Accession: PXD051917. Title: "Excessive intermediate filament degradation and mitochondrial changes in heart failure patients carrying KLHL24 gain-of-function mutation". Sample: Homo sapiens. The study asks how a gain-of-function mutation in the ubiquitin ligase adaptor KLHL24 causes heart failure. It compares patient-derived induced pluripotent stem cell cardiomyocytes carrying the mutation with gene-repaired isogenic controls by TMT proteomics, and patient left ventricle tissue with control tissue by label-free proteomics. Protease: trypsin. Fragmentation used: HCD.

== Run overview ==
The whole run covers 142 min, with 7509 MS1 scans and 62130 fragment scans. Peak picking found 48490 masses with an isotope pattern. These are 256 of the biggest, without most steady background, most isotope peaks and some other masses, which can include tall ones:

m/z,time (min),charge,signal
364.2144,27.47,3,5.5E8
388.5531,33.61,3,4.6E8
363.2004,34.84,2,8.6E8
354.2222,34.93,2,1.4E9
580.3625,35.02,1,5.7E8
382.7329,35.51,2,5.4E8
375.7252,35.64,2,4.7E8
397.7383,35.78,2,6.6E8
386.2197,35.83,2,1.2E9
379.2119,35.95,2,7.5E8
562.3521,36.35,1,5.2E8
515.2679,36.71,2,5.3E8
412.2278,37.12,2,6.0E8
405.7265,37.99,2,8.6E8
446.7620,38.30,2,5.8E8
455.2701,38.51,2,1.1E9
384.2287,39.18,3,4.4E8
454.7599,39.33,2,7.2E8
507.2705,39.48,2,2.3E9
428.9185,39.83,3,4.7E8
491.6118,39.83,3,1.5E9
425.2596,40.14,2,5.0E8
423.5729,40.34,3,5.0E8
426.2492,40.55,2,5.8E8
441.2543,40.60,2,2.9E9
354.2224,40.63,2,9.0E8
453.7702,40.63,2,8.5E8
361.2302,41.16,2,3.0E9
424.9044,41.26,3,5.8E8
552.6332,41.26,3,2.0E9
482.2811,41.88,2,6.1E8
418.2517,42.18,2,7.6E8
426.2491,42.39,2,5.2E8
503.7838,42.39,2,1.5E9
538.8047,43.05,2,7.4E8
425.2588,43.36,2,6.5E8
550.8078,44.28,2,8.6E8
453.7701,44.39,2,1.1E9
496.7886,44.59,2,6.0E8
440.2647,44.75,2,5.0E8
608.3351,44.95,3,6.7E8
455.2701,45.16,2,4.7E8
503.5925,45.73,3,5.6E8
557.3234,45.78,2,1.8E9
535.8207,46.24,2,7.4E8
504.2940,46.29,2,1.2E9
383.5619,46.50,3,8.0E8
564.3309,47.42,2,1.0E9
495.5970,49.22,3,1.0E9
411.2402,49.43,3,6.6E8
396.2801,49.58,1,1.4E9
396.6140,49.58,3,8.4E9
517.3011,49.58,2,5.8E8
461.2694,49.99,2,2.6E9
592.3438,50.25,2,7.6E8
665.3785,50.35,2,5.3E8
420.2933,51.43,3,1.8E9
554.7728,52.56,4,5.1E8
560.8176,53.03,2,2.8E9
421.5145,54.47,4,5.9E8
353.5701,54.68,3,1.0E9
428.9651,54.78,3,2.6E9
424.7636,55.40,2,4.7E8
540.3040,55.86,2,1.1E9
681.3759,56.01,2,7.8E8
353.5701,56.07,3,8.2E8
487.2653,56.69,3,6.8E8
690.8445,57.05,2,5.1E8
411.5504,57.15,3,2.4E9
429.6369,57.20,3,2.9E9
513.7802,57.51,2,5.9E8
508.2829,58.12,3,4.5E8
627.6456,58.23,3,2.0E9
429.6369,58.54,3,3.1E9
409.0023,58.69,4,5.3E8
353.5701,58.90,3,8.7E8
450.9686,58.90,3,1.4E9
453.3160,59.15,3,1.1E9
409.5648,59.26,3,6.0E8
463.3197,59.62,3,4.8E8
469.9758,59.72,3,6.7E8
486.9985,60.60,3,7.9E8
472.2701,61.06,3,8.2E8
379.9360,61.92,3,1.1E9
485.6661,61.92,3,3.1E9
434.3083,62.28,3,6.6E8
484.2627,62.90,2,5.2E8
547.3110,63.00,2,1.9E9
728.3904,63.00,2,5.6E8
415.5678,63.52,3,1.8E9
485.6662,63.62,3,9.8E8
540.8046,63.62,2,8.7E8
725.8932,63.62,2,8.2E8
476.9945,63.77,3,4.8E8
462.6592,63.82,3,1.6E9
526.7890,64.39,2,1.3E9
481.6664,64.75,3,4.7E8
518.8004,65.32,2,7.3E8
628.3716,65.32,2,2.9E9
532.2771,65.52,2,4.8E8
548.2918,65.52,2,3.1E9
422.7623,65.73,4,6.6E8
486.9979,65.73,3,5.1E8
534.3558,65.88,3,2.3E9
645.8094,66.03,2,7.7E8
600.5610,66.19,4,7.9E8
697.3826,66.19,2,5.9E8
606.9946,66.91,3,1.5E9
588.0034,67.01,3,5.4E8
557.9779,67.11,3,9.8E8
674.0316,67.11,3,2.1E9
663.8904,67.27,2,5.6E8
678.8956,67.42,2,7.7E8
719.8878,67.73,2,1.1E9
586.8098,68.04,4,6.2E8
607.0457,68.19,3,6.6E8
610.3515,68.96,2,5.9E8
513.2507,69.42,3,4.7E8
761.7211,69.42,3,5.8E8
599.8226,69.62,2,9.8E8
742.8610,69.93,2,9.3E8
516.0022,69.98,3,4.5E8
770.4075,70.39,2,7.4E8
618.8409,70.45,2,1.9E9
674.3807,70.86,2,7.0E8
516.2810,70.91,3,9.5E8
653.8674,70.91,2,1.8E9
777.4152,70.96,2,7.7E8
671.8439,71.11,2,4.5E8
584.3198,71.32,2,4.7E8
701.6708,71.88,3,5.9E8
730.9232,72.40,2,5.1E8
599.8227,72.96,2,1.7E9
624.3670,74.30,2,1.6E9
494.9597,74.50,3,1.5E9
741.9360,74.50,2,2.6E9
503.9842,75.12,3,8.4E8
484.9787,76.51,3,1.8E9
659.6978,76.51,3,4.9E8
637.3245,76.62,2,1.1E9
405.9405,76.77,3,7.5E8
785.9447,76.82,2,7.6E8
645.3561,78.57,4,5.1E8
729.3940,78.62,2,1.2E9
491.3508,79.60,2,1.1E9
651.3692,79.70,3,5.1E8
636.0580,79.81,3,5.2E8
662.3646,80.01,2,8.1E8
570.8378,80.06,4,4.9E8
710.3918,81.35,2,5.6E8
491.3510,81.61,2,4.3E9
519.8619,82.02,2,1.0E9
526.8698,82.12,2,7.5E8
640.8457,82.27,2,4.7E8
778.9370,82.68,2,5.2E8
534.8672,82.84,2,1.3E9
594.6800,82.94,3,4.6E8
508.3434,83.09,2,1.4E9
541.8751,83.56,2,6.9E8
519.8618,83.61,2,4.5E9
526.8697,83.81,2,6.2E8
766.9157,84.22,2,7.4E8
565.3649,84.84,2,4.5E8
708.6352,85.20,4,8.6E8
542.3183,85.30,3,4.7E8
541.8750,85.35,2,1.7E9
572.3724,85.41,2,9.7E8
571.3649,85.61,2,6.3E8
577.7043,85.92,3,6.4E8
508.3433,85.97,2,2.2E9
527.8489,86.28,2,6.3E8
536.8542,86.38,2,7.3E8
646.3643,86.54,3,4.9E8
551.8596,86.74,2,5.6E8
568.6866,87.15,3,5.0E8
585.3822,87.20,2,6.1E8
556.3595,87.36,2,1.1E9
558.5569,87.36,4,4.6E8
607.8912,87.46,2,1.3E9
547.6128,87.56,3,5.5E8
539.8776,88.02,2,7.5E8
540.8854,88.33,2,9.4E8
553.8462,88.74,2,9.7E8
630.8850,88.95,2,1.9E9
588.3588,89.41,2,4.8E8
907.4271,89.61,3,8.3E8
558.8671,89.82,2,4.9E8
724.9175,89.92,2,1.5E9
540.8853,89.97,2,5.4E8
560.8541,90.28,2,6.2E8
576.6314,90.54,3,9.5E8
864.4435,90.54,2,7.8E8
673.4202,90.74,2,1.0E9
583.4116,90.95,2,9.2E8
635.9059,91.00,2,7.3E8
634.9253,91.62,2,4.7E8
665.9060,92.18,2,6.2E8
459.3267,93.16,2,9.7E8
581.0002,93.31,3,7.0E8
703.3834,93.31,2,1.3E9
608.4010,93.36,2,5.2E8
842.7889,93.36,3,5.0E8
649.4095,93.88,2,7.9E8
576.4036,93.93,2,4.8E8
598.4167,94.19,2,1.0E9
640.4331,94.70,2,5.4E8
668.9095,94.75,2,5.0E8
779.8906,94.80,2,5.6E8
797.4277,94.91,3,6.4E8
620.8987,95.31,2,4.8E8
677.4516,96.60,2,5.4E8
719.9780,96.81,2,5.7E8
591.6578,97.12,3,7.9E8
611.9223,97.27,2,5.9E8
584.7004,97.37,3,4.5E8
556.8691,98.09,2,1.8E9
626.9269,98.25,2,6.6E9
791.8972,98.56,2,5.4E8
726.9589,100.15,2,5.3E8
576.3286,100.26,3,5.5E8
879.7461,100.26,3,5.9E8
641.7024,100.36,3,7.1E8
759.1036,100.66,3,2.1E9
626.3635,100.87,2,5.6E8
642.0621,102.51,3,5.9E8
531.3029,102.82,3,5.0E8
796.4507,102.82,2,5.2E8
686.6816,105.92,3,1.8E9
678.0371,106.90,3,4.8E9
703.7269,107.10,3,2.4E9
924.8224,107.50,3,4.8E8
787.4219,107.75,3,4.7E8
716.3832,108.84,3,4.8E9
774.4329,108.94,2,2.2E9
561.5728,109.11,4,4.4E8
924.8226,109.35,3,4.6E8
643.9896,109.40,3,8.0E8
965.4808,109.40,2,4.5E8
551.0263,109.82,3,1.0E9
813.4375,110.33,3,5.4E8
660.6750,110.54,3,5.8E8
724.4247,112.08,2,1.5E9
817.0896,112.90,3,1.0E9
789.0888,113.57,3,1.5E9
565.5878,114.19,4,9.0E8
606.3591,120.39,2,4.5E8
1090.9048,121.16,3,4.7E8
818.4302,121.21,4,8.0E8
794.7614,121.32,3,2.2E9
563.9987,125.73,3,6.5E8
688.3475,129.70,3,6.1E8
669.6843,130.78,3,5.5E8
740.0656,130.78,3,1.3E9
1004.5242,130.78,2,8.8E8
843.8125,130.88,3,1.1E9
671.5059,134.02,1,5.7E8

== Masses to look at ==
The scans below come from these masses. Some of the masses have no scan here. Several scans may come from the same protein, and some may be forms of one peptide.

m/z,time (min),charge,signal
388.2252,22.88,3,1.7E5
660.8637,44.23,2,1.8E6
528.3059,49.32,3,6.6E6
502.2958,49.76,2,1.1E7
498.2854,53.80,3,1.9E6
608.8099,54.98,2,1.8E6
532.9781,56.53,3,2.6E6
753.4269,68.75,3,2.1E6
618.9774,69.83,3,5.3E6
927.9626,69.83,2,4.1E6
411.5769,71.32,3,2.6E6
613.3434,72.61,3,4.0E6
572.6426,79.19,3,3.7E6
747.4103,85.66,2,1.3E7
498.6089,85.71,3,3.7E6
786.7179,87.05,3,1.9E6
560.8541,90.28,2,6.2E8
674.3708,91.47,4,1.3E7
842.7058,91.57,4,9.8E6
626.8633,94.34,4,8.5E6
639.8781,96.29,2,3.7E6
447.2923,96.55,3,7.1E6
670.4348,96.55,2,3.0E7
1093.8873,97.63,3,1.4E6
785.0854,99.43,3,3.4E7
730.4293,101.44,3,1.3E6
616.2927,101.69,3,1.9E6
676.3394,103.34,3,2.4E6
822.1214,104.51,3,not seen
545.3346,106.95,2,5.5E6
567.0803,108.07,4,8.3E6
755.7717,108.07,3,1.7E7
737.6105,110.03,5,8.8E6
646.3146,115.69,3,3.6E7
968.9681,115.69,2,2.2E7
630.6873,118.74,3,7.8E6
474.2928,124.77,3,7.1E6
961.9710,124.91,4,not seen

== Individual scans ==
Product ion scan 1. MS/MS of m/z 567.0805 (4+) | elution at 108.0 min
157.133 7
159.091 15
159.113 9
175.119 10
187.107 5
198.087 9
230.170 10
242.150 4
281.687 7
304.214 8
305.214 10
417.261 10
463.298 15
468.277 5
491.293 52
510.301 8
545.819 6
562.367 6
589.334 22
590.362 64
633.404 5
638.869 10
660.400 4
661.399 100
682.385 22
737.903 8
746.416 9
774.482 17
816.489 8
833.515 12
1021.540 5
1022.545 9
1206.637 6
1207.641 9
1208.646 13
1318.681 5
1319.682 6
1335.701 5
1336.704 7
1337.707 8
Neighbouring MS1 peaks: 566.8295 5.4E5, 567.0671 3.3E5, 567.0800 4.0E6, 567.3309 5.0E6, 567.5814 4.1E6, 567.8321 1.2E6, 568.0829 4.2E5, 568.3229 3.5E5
Ranked matches: {"[TMTpro]-WVAIQSVSAWPEK[TMTpro]R": "99%"}
Ions assigned:
159.091: imm W
159.113: int SV-CO
175.119: y1+
187.107: int SV
242.150: int IQ
304.214: y2++
305.214: intact tag
417.261: y4++
463.298: a1+
491.293: b1+
510.301: y5++
545.819: y6++
562.367: a2+
589.334: y7++
590.362: b2+
633.404: a3+
638.869: y8++
661.399: b3+
682.385: y9++
737.903: y10-NH3++
746.416: y10++
774.482: b4+
816.489: y4-NH3+
833.515: y4+

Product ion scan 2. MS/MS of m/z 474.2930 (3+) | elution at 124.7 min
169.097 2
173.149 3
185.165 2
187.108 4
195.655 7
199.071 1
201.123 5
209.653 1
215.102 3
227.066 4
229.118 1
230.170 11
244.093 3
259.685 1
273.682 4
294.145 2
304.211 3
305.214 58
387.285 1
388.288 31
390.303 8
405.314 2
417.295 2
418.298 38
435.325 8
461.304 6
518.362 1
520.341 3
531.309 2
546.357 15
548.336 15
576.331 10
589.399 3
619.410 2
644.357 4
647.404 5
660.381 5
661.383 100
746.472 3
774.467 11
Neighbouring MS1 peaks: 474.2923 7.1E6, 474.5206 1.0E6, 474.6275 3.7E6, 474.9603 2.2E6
Ranked matches: {"[TMTpro]-QLTVRTSRR": "40%"}
Ions assigned:
305.214: intact tag
518.362: a2+
546.357: b2+
619.410: a3+
647.404: b3+
746.472: b4+
774.467: y6+

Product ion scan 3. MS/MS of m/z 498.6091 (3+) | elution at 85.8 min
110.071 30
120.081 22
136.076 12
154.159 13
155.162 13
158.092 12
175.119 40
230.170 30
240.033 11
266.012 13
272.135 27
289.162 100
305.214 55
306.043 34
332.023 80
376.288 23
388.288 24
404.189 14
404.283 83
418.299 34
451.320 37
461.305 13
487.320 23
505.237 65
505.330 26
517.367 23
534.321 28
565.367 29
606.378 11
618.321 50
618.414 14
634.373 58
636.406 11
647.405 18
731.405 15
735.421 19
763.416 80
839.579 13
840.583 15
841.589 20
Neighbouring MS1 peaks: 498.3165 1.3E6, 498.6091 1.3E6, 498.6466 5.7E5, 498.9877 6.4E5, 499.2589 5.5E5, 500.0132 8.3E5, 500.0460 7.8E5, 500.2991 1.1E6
Ranked matches: {"[TMTpro]-VTEELLTDNR": "99%"}
Ions assigned:
158.092: y1-NH3+
175.119: y1+
272.135: y2-NH3+
289.162: y2+
305.214: intact tag
376.288: a1+
404.189: y3+
404.283: b1+
487.320: b2-H2O+
505.237: y4+
505.330: b2+
606.378: a3+
618.321: y5+
634.373: b3+
731.405: y6+
735.421: a4+
763.416: b4+

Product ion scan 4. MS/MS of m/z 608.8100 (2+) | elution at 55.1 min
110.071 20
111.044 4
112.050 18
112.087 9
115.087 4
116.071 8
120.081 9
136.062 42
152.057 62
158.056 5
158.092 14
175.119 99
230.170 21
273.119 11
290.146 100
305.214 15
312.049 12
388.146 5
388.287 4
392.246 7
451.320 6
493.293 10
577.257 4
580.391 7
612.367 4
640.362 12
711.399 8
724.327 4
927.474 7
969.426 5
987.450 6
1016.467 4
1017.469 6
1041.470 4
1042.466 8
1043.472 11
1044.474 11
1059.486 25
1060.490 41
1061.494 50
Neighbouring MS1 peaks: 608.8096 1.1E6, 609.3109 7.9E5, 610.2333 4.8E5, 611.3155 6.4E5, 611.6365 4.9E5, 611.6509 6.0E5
Ranked matches: {"[TMTpro]-STFATDDR": "99%"}
Ions assigned:
112.087: imm R-NH3
120.081: imm F
158.092: y1-NH3+
175.119: y1+
273.119: y2-NH3+
290.146: y2+
305.214: intact tag
388.146: y3-NH3+
392.246: b1+
493.293: b2+
577.257: y5+
612.367: a3+
640.362: b3+
711.399: b4+
724.327: y6+
927.474: b6+

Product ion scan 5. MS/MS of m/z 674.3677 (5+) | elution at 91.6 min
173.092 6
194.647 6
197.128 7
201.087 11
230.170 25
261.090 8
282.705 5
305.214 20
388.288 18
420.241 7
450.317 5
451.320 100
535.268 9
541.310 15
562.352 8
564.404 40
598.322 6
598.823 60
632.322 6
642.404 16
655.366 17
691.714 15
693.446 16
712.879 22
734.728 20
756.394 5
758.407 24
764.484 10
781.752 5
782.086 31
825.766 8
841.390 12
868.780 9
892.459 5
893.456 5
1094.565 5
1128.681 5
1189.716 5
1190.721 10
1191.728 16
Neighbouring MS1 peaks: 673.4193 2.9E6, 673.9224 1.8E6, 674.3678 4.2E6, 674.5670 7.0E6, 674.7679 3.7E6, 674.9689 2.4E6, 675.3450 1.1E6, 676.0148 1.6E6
Ranked matches: {"[TMTpro]-DDNK[TMTpro]DIDSEK[TMTpro]EAAMEAEIK[TMTpro]": "99%"}
Ions assigned:
173.092: int EA-CO
201.087: int EA
261.090: int ME
282.705: y2++
305.214: intact tag
420.241: b1+
451.320: y1+
535.268: b2+
541.310: b4++
562.352: int EK[TMTpro]
564.404: y2+
598.823: b5++
655.366: b6++
691.714: b10+++
693.446: y3+
712.879: b7++
734.728: b11+++
756.394: b8++
758.407: b12+++
764.484: y4+
782.086: b13+++
825.766: b14+++
868.780: b15+++
892.459: b16+++

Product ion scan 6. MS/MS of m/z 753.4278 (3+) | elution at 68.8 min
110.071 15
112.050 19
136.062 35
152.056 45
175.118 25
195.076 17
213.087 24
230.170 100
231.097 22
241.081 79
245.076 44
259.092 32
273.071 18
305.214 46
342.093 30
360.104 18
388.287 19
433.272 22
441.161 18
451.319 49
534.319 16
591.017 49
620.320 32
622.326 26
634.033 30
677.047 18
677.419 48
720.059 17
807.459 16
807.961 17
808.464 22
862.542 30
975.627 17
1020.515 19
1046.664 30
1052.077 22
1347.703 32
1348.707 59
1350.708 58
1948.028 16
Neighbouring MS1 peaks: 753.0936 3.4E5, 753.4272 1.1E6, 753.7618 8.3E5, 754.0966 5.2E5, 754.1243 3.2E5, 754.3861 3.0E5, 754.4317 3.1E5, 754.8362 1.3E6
Ranked matches: {"[TMTpro]-QTIEEDK[TMTpro]EPEK[TMTpro]": "90%"}
Ions assigned:
305.214: intact tag
433.272: b1+
451.319: y1+
534.319: b2+
677.419: y3+
1020.515: b6+

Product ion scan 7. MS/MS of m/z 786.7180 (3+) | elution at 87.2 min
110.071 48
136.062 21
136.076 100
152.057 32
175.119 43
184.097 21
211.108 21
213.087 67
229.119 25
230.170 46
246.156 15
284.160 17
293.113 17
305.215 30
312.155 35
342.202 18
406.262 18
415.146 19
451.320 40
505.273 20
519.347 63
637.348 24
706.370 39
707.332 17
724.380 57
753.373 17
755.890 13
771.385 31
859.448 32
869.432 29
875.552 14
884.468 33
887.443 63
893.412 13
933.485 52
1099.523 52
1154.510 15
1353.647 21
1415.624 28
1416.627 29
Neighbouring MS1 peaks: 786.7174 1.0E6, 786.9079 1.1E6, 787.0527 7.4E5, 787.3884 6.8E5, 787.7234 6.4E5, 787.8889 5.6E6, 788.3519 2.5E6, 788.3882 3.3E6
Ranked matches: {"[TMTpro]-TIPDSDISASSSWSDSTAAR": "90%"}
Ions assigned:
175.119: y1+
246.156: y2+
305.215: intact tag
406.262: b1+
505.273: y5+
519.347: b2+
707.332: y7+
893.412: y8+
933.485: b6+
1154.510: y11+

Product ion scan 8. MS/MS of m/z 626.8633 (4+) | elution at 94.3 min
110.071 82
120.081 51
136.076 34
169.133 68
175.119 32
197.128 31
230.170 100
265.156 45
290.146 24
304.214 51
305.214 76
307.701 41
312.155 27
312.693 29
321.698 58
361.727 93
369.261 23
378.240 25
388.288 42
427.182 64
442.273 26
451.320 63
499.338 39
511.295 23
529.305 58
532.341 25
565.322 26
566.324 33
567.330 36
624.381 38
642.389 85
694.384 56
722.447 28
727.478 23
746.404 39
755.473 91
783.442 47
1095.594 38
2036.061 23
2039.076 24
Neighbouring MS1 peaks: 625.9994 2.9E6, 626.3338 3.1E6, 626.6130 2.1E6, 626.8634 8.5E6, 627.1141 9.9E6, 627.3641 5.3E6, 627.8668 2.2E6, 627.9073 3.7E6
Ranked matches: {"[TMTpro]-K[TMTpro]LFYSTFATDDRK[TMTpro]": "99%"}
Ions assigned:
120.081: imm F
136.076: imm Y
304.214: y2++
305.214: intact tag
361.727: y3++
369.261: b1++
451.320: y1+
499.338: b3++
624.381: b5++
722.447: y3+

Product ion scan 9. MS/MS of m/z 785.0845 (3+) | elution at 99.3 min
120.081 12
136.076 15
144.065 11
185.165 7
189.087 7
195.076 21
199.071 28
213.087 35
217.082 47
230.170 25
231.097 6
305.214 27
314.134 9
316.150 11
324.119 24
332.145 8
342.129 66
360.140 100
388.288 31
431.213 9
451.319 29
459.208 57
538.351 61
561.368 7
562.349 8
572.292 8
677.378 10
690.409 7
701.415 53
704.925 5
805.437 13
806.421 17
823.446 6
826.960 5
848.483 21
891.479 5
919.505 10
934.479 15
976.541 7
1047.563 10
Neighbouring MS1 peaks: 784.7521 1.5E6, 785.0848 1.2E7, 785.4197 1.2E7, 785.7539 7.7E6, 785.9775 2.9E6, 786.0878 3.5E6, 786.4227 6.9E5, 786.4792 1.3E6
Ranked matches: {"[Acetyl]-TSEVIEDEK[TMTpro]QFYSK[TMTpro]": "99%"}
Ions assigned:
120.081: imm F
136.076: imm Y
144.065: b1+
189.087: int SE-CO
199.071: int SE-H2O
213.087: b2-H2O+
217.082: int SE
231.097: b2+
305.214: intact tag
316.150: int SEV
332.145: a3+
342.129: b3-H2O+
360.140: b3+
431.213: a4+
451.319: y1+
459.208: b4+
538.351: y2+
561.368: int K[TMTpro]Q
562.349: int EK[TMTpro]
572.292: b5+
677.378: int DEK[TMTpro]
690.409: int EK[TMTpro]Q
701.415: y3+
704.925: y6++
805.437: int DEK[TMTpro]Q
806.421: int EDEK[TMTpro]
826.960: y8++
848.483: y4+
891.479: y9++
976.541: y5+

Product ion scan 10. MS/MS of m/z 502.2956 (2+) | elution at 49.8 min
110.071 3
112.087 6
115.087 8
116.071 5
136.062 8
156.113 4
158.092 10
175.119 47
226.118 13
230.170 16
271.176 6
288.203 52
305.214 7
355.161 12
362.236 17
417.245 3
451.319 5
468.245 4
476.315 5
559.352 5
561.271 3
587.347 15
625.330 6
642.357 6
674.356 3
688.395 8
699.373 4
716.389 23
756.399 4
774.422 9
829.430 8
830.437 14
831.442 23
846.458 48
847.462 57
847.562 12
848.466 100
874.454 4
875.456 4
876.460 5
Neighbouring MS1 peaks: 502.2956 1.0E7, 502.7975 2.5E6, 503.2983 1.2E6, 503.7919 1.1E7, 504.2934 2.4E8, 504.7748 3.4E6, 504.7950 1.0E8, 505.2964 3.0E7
Ranked matches: {"[TMTpro]-GAGPEIR": "95%"}
Ions assigned:
112.087: imm R-NH3
158.092: y1-NH3+
175.119: y1+
226.118: int AGP
271.176: y2-NH3+
288.203: y2+
305.214: intact tag
355.161: int AGPE
362.236: b1+
417.245: y3+
559.352: a4+
587.347: b4+
625.330: y6-NH3+
642.357: y6+
688.395: a5+
716.389: b5+

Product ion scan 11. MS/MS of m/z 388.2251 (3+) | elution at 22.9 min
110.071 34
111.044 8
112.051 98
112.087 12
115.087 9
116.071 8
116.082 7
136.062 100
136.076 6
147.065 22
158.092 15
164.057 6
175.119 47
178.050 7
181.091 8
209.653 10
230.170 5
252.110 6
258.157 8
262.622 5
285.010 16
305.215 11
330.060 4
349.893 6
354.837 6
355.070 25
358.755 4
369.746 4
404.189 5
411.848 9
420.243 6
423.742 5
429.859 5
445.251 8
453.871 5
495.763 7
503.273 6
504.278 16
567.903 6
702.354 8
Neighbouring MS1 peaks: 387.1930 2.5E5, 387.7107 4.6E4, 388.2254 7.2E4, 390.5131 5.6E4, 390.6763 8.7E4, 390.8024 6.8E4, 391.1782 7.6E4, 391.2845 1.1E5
Ranked matches: {"[TMTpro]-RQEQAAR": "90%"}
Ions assigned:
112.087: imm R-NH3
158.092: y1-NH3+
175.119: y1+
305.215: intact tag
423.742: b4++
445.251: y4+
702.354: y6+

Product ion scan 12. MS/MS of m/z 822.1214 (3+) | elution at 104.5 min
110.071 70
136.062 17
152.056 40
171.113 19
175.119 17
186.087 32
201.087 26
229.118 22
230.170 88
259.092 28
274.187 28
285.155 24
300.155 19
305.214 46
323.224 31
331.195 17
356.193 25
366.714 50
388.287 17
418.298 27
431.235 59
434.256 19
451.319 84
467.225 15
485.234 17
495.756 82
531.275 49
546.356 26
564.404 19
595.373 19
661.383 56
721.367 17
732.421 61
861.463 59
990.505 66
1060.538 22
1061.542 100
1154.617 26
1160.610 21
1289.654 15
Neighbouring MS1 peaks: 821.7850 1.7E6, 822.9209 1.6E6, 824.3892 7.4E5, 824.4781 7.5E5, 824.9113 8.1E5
Ranked matches: {"[TMTpro]-EATDEELEK[TMTpro]MLDK[TMTpro] at M+1": "55%"}
Ions assigned:
305.214: intact tag
434.256: b1+
451.319: y1+
721.367: b4+

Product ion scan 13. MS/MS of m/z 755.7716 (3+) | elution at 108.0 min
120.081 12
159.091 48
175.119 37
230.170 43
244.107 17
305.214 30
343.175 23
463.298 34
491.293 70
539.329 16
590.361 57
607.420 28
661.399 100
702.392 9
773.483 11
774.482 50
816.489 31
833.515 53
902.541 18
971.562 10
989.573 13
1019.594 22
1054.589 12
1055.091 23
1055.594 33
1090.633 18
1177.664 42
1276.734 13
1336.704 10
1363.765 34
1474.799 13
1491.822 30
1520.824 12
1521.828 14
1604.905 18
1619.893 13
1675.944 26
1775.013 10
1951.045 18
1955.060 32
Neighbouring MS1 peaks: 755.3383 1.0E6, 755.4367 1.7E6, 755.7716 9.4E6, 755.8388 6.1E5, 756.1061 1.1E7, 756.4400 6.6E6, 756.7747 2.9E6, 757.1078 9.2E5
The same neutral mass as scan 1, in a different charge state and at about the same time. Recurring here: scan 1's b1+, b2+, b3+, b4+, y1+ and y4+.
Ranked matches: {"[TMTpro]-WVAIQSVSAWPEK[TMTpro]R": "99%"}
Ions assigned:
159.091: imm W
175.119: y1+
305.214: intact tag
463.298: a1+
491.293: b1+
590.361: b2+
607.420: y2+
661.399: b3+
774.482: b4+
816.489: y4-NH3+
833.515: y4+
902.541: b5+
971.562: b6-H2O+
989.573: b6+
1019.594: y5+
1090.633: y6+
1177.664: y7+
1276.734: y8+
1363.765: y9+
1474.799: y10-NH3+
1491.822: y10+
1604.905: y11+
1675.944: y12+
1775.013: y13+

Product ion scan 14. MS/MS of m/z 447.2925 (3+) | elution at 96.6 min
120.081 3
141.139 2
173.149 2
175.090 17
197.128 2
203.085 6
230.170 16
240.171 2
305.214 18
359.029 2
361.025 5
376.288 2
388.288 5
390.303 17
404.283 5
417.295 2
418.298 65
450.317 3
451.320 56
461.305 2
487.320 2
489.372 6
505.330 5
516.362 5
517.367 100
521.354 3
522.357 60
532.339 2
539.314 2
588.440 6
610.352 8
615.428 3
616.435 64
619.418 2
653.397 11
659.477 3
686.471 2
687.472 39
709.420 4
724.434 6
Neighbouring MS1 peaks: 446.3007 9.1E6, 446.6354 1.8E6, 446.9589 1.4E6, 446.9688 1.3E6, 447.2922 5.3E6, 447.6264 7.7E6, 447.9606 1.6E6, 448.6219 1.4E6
Ranked matches: {"[TMTpro]-IVVAMAK[TMTpro]": "99%"}
Ions assigned:
175.090: int AM-CO
203.085: int AM
305.214: intact tag
390.303: a1+
418.298: b1+
451.320: y1+
489.372: a2+
505.330: y2-NH3+
517.367: b2+
522.357: y2+
588.440: a3+
616.435: b3+
653.397: y3+
659.477: a4+
687.472: b4+
724.434: y4+

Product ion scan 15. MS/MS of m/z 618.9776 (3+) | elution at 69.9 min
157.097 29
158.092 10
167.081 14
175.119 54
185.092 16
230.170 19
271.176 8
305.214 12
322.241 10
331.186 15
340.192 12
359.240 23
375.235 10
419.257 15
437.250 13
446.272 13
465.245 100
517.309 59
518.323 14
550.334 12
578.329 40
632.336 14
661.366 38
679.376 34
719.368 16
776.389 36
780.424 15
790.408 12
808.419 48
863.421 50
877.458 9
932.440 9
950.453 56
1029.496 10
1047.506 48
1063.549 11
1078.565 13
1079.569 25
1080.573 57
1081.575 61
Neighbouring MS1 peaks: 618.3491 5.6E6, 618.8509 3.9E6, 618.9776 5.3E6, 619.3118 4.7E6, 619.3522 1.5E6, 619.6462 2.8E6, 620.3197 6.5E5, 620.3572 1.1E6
Ranked matches: {"[TMTpro]-C[Carbamidomethyl]LTEPSSGSDAASIR": "99%"}
Ions assigned:
157.097: int PS-CO
158.092: y1-NH3+
167.081: int PS-H2O
175.119: y1+
185.092: int PS
271.176: y2-NH3+
305.214: intact tag
375.235: y3+
437.250: a1+
446.272: y4+
465.245: b1+
517.309: y5+
550.334: a2+
578.329: b2+
632.336: y6+
661.366: b3-H2O+
679.376: b3+
719.368: y7+
776.389: y8+
780.424: a4+
790.408: b4-H2O+
808.419: b4+
863.421: y9+
932.440: y10-H2O+
950.453: y10+
1029.496: y11-H2O+
1047.506: y11+

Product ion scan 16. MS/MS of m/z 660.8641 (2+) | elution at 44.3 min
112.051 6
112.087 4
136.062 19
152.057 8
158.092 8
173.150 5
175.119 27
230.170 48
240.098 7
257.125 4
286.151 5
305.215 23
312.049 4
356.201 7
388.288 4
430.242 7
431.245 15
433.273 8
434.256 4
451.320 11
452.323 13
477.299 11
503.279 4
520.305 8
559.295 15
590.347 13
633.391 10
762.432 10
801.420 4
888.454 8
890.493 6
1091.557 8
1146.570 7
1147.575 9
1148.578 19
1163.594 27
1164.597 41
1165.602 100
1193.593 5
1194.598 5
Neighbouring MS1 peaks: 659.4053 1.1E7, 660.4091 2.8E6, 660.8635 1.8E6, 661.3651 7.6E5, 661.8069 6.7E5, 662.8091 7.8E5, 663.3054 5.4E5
Ranked matches: {"[TMTpro]-QSLEQQQR": "99%"}
Ions assigned:
112.087: imm R-NH3
158.092: y1-NH3+
175.119: y1+
286.151: y2-NH3+
305.215: intact tag
433.273: b1+
503.279: b2-NH3+
520.305: b2+
559.295: y4+
633.391: b3+
762.432: b4+
801.420: y6+
888.454: y7+
890.493: b5+

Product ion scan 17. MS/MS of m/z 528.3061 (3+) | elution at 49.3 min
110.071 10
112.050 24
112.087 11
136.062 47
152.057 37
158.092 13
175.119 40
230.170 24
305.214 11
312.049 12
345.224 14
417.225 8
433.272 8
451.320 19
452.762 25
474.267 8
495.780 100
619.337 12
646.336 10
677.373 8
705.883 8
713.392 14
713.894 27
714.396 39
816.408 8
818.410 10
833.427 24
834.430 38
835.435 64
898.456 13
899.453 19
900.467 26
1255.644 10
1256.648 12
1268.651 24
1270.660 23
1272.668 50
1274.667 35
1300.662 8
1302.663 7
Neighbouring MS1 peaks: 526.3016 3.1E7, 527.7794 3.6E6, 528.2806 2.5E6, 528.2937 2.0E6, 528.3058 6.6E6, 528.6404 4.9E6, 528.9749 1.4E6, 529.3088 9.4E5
Ranked matches: {"[TMTpro]-QERDEAVK[TMTpro]": "90%"}
Ions assigned:
112.087: imm R-NH3
305.214: intact tag
417.225: b4++
433.272: b1+
451.320: y1+
816.408: b4-NH3+
833.427: b4+

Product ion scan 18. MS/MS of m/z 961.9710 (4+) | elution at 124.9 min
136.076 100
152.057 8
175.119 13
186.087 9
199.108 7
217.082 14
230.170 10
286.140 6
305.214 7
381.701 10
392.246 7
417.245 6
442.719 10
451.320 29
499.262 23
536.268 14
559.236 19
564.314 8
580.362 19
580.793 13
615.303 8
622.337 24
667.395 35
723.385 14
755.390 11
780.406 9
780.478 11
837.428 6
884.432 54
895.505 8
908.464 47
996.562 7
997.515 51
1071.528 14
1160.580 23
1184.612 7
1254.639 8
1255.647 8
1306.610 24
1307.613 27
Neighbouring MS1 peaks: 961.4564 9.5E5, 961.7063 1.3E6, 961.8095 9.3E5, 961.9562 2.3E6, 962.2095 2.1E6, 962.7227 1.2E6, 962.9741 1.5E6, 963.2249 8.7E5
Ranked matches: unknown
A peptide near this m/z would explain some peaks: [TMTpro]-STETGQYLAMDTDGLLYGSQTPNEEC[Carbamidomethyl]LFLER, charge 4, m/z 961.46; its peaks: y1+ 175.119, y3+ 417.245, y4+ 564.314, b3+ 622.337, b4+ 723.385, b5+ 780.406, y6+ 837.428, b6+ 908.464, b7+ 1071.528, b8+ 1184.612, b9+ 1255.647, y10+ 1306.610

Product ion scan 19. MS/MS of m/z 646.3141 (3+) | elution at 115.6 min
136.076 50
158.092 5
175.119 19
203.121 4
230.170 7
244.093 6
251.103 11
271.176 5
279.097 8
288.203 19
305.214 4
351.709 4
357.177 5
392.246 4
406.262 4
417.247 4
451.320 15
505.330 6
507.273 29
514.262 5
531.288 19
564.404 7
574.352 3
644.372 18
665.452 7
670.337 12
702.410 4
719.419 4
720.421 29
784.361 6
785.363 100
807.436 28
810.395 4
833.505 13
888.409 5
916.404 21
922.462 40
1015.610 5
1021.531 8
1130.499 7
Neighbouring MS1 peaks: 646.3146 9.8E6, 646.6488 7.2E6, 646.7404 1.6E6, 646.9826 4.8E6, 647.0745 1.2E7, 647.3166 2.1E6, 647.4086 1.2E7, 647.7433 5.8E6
Ranked matches: {"[TMTpro]-SDYDMVDYLNELR": "99%"}
Ions assigned:
136.076: imm Y
158.092: y1-NH3+
175.119: y1+
244.093: int NE
251.103: int DY-CO
271.176: y2-NH3+
279.097: int DY
288.203: y2+
305.214: intact tag
357.177: int LNE
392.246: b1+
417.247: y3+
507.273: b2+
514.262: y4-NH3+
531.288: y4+
644.372: y5+
670.337: b3+
785.363: b4+
807.436: y6+
888.409: a5+
916.404: b5+
922.462: y7+
1021.531: y8+
1130.499: b7+

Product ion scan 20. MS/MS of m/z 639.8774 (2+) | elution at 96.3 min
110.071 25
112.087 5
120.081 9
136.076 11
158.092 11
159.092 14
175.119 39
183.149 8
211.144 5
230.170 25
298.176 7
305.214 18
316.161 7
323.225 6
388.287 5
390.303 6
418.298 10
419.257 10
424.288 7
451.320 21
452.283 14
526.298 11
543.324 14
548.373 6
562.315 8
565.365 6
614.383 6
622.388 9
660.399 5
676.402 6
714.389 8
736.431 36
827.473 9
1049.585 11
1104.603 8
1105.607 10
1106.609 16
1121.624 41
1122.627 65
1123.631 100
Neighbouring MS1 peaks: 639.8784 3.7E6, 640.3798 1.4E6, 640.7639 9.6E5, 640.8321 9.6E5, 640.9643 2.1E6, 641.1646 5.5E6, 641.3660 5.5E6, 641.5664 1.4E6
Ranked matches: {"[TMTpro]-FLGNPLSAR": "99%"}
Ions assigned:
112.087: imm R-NH3
120.081: imm F
158.092: y1-NH3+
175.119: y1+
298.176: int PLS
305.214: intact tag
316.161: y3-NH3+
424.288: a1+
452.283: b1+
526.298: y5-NH3+
543.324: y5+
565.365: b2+
622.388: b3+
714.389: y7+
736.431: b4+
827.473: y8+

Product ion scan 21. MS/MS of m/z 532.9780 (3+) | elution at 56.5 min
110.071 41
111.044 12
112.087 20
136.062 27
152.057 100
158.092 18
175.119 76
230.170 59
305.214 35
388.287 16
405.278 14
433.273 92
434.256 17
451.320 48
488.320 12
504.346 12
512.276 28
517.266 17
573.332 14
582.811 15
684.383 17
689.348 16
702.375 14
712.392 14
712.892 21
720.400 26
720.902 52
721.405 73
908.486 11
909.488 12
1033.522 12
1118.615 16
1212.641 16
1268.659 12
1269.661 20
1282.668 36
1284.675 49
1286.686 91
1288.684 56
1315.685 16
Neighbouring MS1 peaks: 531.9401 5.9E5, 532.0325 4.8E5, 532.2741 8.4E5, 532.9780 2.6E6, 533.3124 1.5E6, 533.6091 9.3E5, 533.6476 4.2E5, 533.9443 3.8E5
Ranked matches: {"[TMTpro]-EREEANLK[TMTpro]": "90%"}
Ions assigned:
112.087: imm R-NH3
305.214: intact tag
434.256: b1+
451.320: y1+
517.266: b6++
573.332: b2-NH3+
702.375: b3-NH3+
1033.522: b6+

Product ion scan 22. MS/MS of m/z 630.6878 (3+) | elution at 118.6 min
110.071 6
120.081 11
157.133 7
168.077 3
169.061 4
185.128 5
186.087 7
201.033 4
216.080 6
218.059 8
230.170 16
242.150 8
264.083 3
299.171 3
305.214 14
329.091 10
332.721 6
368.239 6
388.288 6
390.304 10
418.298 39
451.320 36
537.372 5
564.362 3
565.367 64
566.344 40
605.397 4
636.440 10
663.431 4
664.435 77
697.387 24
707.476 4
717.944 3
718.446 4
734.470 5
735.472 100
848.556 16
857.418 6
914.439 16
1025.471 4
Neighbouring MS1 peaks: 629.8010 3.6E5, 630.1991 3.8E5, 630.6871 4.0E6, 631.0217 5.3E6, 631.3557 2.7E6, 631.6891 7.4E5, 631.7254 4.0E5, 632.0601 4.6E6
Ranked matches: {"[TMTpro]-LFVALQGC[Carbamidomethyl]MDK[TMTpro]": "99%"}
Ions assigned:
120.081: imm F
157.133: int AL-CO
185.128: int AL
186.087: int QG
218.059: int GC[Carbamidomethyl]
242.150: int LQ
299.171: int LQG
305.214: intact tag
390.304: a1+
418.298: b1+
451.320: y1+
537.372: a2+
565.367: b2+
566.344: y2+
636.440: a3+
664.435: b3+
697.387: y3+
707.476: a4+
735.472: b4+
848.556: b5+
857.418: y4+
914.439: y5+
1025.471: y6-NH3+

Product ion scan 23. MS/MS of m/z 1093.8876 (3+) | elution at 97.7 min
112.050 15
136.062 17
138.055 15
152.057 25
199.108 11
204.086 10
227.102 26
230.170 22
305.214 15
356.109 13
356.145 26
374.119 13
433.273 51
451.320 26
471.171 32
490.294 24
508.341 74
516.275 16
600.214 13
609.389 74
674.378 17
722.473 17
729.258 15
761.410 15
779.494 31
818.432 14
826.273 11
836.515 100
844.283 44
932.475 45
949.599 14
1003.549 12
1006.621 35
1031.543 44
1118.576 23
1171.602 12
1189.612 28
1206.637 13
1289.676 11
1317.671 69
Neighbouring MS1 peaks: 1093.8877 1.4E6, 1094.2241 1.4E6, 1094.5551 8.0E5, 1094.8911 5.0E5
Ranked matches: {"[TMTpro]-QGPSSGNVSAQPEEDEEDLGIGGLTGK[TMTpro]": "99%"}
Ions assigned:
199.108: int PE-CO
227.102: int PE
305.214: intact tag
356.109: int EED-H2O
356.145: int PEE
374.119: int EED
433.273: b1+
451.320: y1+
471.171: int PEED
490.294: b2+
508.341: y2+
600.214: int PEEDE
609.389: y3+
674.378: b4+
722.473: y4+
729.258: int PEEDEE
761.410: b5+
779.494: y5+
818.432: b6+
836.515: y6+
932.475: b7+
949.599: y7+
1003.549: a8+
1006.621: y8+
1031.543: b8+
1118.576: b9+
1171.602: b10-H2O+
1189.612: b10+
1289.676: a11+
1317.671: b11+

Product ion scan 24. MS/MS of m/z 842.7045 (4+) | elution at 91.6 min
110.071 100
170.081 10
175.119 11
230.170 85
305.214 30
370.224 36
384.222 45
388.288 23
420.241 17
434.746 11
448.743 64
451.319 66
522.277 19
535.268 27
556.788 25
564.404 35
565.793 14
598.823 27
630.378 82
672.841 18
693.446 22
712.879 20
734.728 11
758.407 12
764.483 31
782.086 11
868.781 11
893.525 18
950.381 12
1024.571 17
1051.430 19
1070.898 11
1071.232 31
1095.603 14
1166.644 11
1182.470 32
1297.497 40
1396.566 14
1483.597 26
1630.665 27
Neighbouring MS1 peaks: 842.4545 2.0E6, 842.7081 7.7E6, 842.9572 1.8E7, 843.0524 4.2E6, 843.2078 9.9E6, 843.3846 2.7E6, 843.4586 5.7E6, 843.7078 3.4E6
The same neutral mass as scan 5, at another charge and at about the same time. Shared peaks include that scan's b11+++, b12+++, b13+++, b15+++, y1+, y2+, y3+ and y4+.
Ranked matches: {"[TMTpro]-DDNK[TMTpro]DIDSEK[TMTpro]EAAMEAEIK[TMTpro]": "99%"}
Ions assigned:
305.214: intact tag
420.241: b1+
451.319: y1+
535.268: b2+
564.404: y2+
598.823: b5++
693.446: y3+
712.879: b7++
734.728: b11+++
758.407: b12+++
764.483: y4+
782.086: b13+++
868.781: b15+++
893.525: y5+
1024.571: y6+
1095.603: y7+
1166.644: y8+

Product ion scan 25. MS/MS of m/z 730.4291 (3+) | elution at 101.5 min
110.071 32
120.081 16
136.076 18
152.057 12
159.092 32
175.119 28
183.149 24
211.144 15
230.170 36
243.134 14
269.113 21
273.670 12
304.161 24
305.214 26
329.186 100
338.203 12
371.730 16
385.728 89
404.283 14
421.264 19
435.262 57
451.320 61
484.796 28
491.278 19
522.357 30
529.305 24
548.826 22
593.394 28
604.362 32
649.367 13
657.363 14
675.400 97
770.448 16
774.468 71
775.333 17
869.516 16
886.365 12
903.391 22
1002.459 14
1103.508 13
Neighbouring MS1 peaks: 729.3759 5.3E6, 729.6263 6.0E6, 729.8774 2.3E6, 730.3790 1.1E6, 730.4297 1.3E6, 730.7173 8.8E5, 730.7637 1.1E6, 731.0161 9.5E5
Ranked matches: {"[TMTpro]-SHQLVVQLMQQAAK[TMTpro]": "99%"}
Ions assigned:
110.071: imm H
305.214: intact tag
329.186: b3++
385.728: b4++
435.262: b5++
451.320: y1+
484.796: b6++
522.357: y2+
529.305: b2+
548.826: b7++
593.394: y3+
657.363: b3+
770.448: b4+
869.516: b5+
Apparently also in the isolation window: [TMTpro]-GEIAVLEATVQNNQDER, charge 3, m/z 730.72; its peaks: y1+ 175.119, y2+ 304.161, b2+ 491.278, b3+ 604.362, b4+ 675.400, b5+ 774.468, y6+ 775.333, y7+ 903.391, y8+ 1002.459, y9+ 1103.508

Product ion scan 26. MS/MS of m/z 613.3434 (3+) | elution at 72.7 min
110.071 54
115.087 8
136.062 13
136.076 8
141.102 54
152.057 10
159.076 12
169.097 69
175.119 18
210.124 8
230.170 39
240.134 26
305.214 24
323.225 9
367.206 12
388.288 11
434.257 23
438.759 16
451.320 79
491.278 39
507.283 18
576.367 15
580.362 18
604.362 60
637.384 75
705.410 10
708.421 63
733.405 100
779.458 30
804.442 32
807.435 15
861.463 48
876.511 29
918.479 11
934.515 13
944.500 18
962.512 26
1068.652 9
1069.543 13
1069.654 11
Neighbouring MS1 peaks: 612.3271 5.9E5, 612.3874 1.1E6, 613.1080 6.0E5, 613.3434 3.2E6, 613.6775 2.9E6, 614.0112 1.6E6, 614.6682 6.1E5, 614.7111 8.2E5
Ranked matches: {"[TMTpro]-EGLEAGTPAAGEK[TMTpro]": "99%"}
Ions assigned:
141.102: int PA-CO
159.076: int GT
169.097: int PA
240.134: int PAA
305.214: intact tag
434.257: b1+
438.759: y6++
451.320: y1+
491.278: b2+
576.367: a3+
580.362: y2+
604.362: b3+
637.384: y3+
705.410: a4+
708.421: y4+
733.405: b4+
779.458: y5+
804.442: b5+
861.463: b6+
876.511: y6+
934.515: a7+
944.500: b7-H2O+
962.512: b7+

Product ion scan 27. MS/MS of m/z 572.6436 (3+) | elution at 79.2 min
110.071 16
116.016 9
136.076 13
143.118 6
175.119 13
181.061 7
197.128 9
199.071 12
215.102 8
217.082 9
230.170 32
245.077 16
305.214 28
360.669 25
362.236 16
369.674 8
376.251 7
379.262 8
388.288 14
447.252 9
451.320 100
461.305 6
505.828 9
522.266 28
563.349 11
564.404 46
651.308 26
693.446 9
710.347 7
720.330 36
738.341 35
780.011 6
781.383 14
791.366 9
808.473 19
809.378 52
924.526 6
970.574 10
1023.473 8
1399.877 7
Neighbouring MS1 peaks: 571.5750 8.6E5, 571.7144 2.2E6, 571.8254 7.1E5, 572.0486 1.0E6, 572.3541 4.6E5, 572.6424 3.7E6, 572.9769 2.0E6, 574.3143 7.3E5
Ranked matches: {"[TMTpro]-GC[Carbamidomethyl]ESAVDELK[TMTpro]": "99%"}
Ions assigned:
199.071: int ES-H2O
215.102: int VD
217.082: int ES
245.077: int DE
305.214: intact tag
362.236: b1+
451.320: y1+
522.266: b2+
564.404: y2+
651.308: b3+
693.446: y3+
710.347: a4+
720.330: b4-H2O+
738.341: b4+
781.383: a5+
791.366: b5-H2O+
808.473: y4+
809.378: b5+
1023.473: b7+

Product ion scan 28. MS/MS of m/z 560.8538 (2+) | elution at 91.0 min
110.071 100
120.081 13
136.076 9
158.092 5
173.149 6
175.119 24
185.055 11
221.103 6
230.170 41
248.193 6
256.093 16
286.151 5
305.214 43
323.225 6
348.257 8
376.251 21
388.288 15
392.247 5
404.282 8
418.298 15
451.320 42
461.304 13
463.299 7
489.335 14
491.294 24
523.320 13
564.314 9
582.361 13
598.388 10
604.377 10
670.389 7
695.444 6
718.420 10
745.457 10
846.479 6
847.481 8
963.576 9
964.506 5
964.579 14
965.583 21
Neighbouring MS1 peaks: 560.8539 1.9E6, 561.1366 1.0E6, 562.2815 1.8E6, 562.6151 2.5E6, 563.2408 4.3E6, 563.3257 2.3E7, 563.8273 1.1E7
Ranked matches: not identified

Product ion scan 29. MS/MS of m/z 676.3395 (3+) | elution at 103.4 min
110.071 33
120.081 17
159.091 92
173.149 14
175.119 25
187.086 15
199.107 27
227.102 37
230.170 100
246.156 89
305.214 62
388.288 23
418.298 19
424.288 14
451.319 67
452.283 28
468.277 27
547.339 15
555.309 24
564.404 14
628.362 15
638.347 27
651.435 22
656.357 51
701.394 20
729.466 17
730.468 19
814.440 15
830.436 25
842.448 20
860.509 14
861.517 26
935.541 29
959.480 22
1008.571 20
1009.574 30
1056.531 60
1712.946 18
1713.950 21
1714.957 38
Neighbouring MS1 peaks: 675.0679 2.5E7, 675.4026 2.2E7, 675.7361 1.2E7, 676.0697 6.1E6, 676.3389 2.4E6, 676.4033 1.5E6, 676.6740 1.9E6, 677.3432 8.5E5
Ranked matches: {"[TMTpro]-YSTWEPEENILDAR": "99%"}
Ions assigned:
159.091: imm W
175.119: y1+
246.156: y2+
305.214: intact tag
468.277: b1+
555.309: b2+
628.362: a3+
638.347: b3-H2O+
656.357: b3+
701.394: y6+
830.436: y7+
959.480: y8+
1056.531: y9+

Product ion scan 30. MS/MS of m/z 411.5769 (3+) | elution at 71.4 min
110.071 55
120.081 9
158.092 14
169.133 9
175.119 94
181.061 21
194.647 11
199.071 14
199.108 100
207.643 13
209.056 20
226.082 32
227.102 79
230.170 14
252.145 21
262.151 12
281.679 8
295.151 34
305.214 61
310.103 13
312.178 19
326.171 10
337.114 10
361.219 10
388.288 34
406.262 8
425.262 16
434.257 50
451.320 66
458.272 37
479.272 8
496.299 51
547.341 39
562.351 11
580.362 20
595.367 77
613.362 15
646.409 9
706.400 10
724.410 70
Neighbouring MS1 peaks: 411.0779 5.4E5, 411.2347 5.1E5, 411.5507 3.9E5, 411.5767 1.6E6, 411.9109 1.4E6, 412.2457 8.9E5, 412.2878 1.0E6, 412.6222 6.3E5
Ranked matches: {"[TMTpro]-ELVEPVSR": "99%"}
Ions assigned:
158.092: y1-NH3+
175.119: y1+
262.151: y2+
305.214: intact tag
326.171: int VEP
361.219: y3+
406.262: a1+
434.257: b1+
458.272: y4+
547.341: b2+
646.409: b3+

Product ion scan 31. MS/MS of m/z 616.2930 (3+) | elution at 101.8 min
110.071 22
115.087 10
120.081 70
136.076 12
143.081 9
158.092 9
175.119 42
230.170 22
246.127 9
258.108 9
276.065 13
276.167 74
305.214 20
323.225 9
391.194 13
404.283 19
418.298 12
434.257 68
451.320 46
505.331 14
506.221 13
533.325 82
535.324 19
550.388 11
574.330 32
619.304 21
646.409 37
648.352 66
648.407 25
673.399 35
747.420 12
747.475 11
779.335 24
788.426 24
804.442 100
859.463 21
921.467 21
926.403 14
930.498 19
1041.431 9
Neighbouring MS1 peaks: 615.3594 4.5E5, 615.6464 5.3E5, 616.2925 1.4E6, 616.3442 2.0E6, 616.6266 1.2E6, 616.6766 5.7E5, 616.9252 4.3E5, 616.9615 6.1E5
Ranked matches: {"[TMTpro]-EVLC[Carbamidomethyl]DFC[Carbamidomethyl]LDDTR": "99%"}
Ions assigned:
120.081: imm F
158.092: y1-NH3+
175.119: y1+
276.065: int C[Carbamidomethyl]D
276.167: y2+
305.214: intact tag
391.194: y3+
434.257: b1+
505.331: a2+
506.221: y4+
533.325: b2+
619.304: y5+
646.409: b3+
779.335: y6+
788.426: b4-H2O+
921.467: b5+
926.403: y7+
1041.431: y8+
Apparently also in the isolation window: [TMTpro]-EVDVGLAADVGTLQR, charge 3, m/z 616.34; its peaks: y5+ 574.330, b3+ 648.352, y6+ 673.399, b4+ 747.420, b5+ 804.442, y8+ 859.463, y9+ 930.498

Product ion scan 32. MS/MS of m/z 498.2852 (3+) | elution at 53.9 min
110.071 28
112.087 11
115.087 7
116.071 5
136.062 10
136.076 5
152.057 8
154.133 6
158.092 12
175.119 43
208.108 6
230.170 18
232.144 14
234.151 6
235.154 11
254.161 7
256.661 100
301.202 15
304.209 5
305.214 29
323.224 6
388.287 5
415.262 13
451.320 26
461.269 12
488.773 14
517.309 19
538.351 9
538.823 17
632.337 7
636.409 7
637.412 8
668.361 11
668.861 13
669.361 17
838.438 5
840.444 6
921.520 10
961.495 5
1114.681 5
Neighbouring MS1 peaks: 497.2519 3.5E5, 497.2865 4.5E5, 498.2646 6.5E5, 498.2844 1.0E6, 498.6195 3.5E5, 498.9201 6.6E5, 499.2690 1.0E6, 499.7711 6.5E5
Ranked matches: {"[TMTpro]-ARTEVDVAATR": "90%"}
Ions assigned:
112.087: imm R-NH3
158.092: y1-NH3+
175.119: y1+
305.214: intact tag
488.773: b6++
517.309: y5+
632.337: y6+
961.495: y9+

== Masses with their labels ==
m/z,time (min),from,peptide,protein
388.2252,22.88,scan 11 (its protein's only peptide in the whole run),[TMTpro]-RQEQAAR,KIAA0753 (rests on one peptide)
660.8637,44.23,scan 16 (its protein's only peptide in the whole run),[TMTpro]-QSLEQQQR,ZNF609 (rests on one peptide)
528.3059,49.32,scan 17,[TMTpro]-QERDEAVK[TMTpro],SHTN1
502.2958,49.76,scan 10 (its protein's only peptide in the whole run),[TMTpro]-GAGPEIR,CYRIA (rests on one peptide)
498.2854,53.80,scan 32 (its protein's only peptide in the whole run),[TMTpro]-ARTEVDVAATR,LURAP1 (rests on one peptide)
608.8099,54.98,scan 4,[TMTpro]-STFATDDR,ECHS1
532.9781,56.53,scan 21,[TMTpro]-EREEANLK[TMTpro],MAGI1
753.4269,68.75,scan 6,[TMTpro]-QTIEEDK[TMTpro]EPEK[TMTpro],PALS1
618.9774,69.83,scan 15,[TMTpro]-C[Carbamidomethyl]LTEPSSGSDAASIR,ACADVL
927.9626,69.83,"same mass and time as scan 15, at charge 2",[TMTpro]-C[Carbamidomethyl]LTEPSSGSDAASIR,ACADVL
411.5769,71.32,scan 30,[TMTpro]-ELVEPVSR,ACADVL
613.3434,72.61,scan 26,[TMTpro]-EGLEAGTPAAGEK[TMTpro],MED24
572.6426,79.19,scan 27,[TMTpro]-GC[Carbamidomethyl]ESAVDELK[TMTpro],SHTN1
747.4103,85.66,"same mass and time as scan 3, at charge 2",[TMTpro]-VTEELLTDNR,SRP68
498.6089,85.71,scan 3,[TMTpro]-VTEELLTDNR,SRP68
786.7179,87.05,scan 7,[TMTpro]-TIPDSDISASSSWSDSTAAR,DDR1
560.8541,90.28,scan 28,unknown,-
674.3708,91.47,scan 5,[TMTpro]-DDNK[TMTpro]DIDSEK[TMTpro]EAAMEAEIK[TMTpro],TCERG1
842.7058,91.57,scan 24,[TMTpro]-DDNK[TMTpro]DIDSEK[TMTpro]EAAMEAEIK[TMTpro],TCERG1
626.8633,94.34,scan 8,[TMTpro]-K[TMTpro]LFYSTFATDDRK[TMTpro],ECHS1
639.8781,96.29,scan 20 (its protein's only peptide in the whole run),[TMTpro]-FLGNPLSAR,LRRC14B (rests on one peptide)
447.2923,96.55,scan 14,[TMTpro]-IVVAMAK[TMTpro],ECHS1
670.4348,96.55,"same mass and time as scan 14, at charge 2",[TMTpro]-IVVAMAK[TMTpro],ECHS1
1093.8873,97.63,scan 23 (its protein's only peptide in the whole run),[TMTpro]-QGPSSGNVSAQPEEDEEDLGIGGLTGK[TMTpro],TUBGCP4 (rests on one peptide)
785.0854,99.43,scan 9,[Acetyl]-TSEVIEDEK[TMTpro]QFYSK[TMTpro],NTMT1
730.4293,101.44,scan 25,[TMTpro]-SHQLVVQLMQQAAK[TMTpro],MAGI1
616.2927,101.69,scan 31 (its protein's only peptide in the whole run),[TMTpro]-EVLC[Carbamidomethyl]DFC[Carbamidomethyl]LDDTR,TRIM16 (rests on one peptide)
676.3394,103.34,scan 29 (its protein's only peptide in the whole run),[TMTpro]-YSTWEPEENILDAR,CBX8 (rests on one peptide)
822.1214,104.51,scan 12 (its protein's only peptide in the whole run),[TMTpro]-EATDEELEK[TMTpro]MLDK[TMTpro] at M+1 (uncertain),"CUL4B, if the peptide is right (rests on one peptide)"
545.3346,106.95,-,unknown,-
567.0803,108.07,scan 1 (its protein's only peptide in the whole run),[TMTpro]-WVAIQSVSAWPEK[TMTpro]R,CNDP2 (rests on one peptide)
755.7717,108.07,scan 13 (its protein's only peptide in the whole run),[TMTpro]-WVAIQSVSAWPEK[TMTpro]R,CNDP2 (rests on one peptide)
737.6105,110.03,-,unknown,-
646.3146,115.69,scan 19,[TMTpro]-SDYDMVDYLNELR,KPNB1
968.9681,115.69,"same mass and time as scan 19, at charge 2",[TMTpro]-SDYDMVDYLNELR,KPNB1
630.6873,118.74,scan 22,[TMTpro]-LFVALQGC[Carbamidomethyl]MDK[TMTpro],ACADVL
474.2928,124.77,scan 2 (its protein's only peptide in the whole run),[TMTpro]-QLTVRTSRR (only a guess),"TRMT2A, if the peptide is right (rests on one peptide)"
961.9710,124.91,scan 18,unknown,-

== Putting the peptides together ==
- Scans 4, 8 and 14: 3 peptides of Enoyl-CoA hydratase, mitochondrial (ECHS1, P30084). These scans cover residues 235-241 and 261-273 of its 290 residues.
- Scans 15, 22 and 30: 3 peptides of Very long-chain specific acyl-CoA dehydrogenase, mitochondrial (ACADVL, P49748). These scans cover residues 104-111, 215-229 and 470-480 of its 655 residues.
- Scans 17 and 27: 2 peptides of Shootin-1 (SHTN1, A0MZ66). These scans cover residues 43-50 and 441-450 of its 631 residues.
- Scans 21 and 25: 2 peptides of Membrane-associated guanylate kinase, WW and PDZ domain-containing protein 1 (MAGI1, Q96QZ7). These scans cover residues 900-913 and 1457-1464 of its 1491 residues.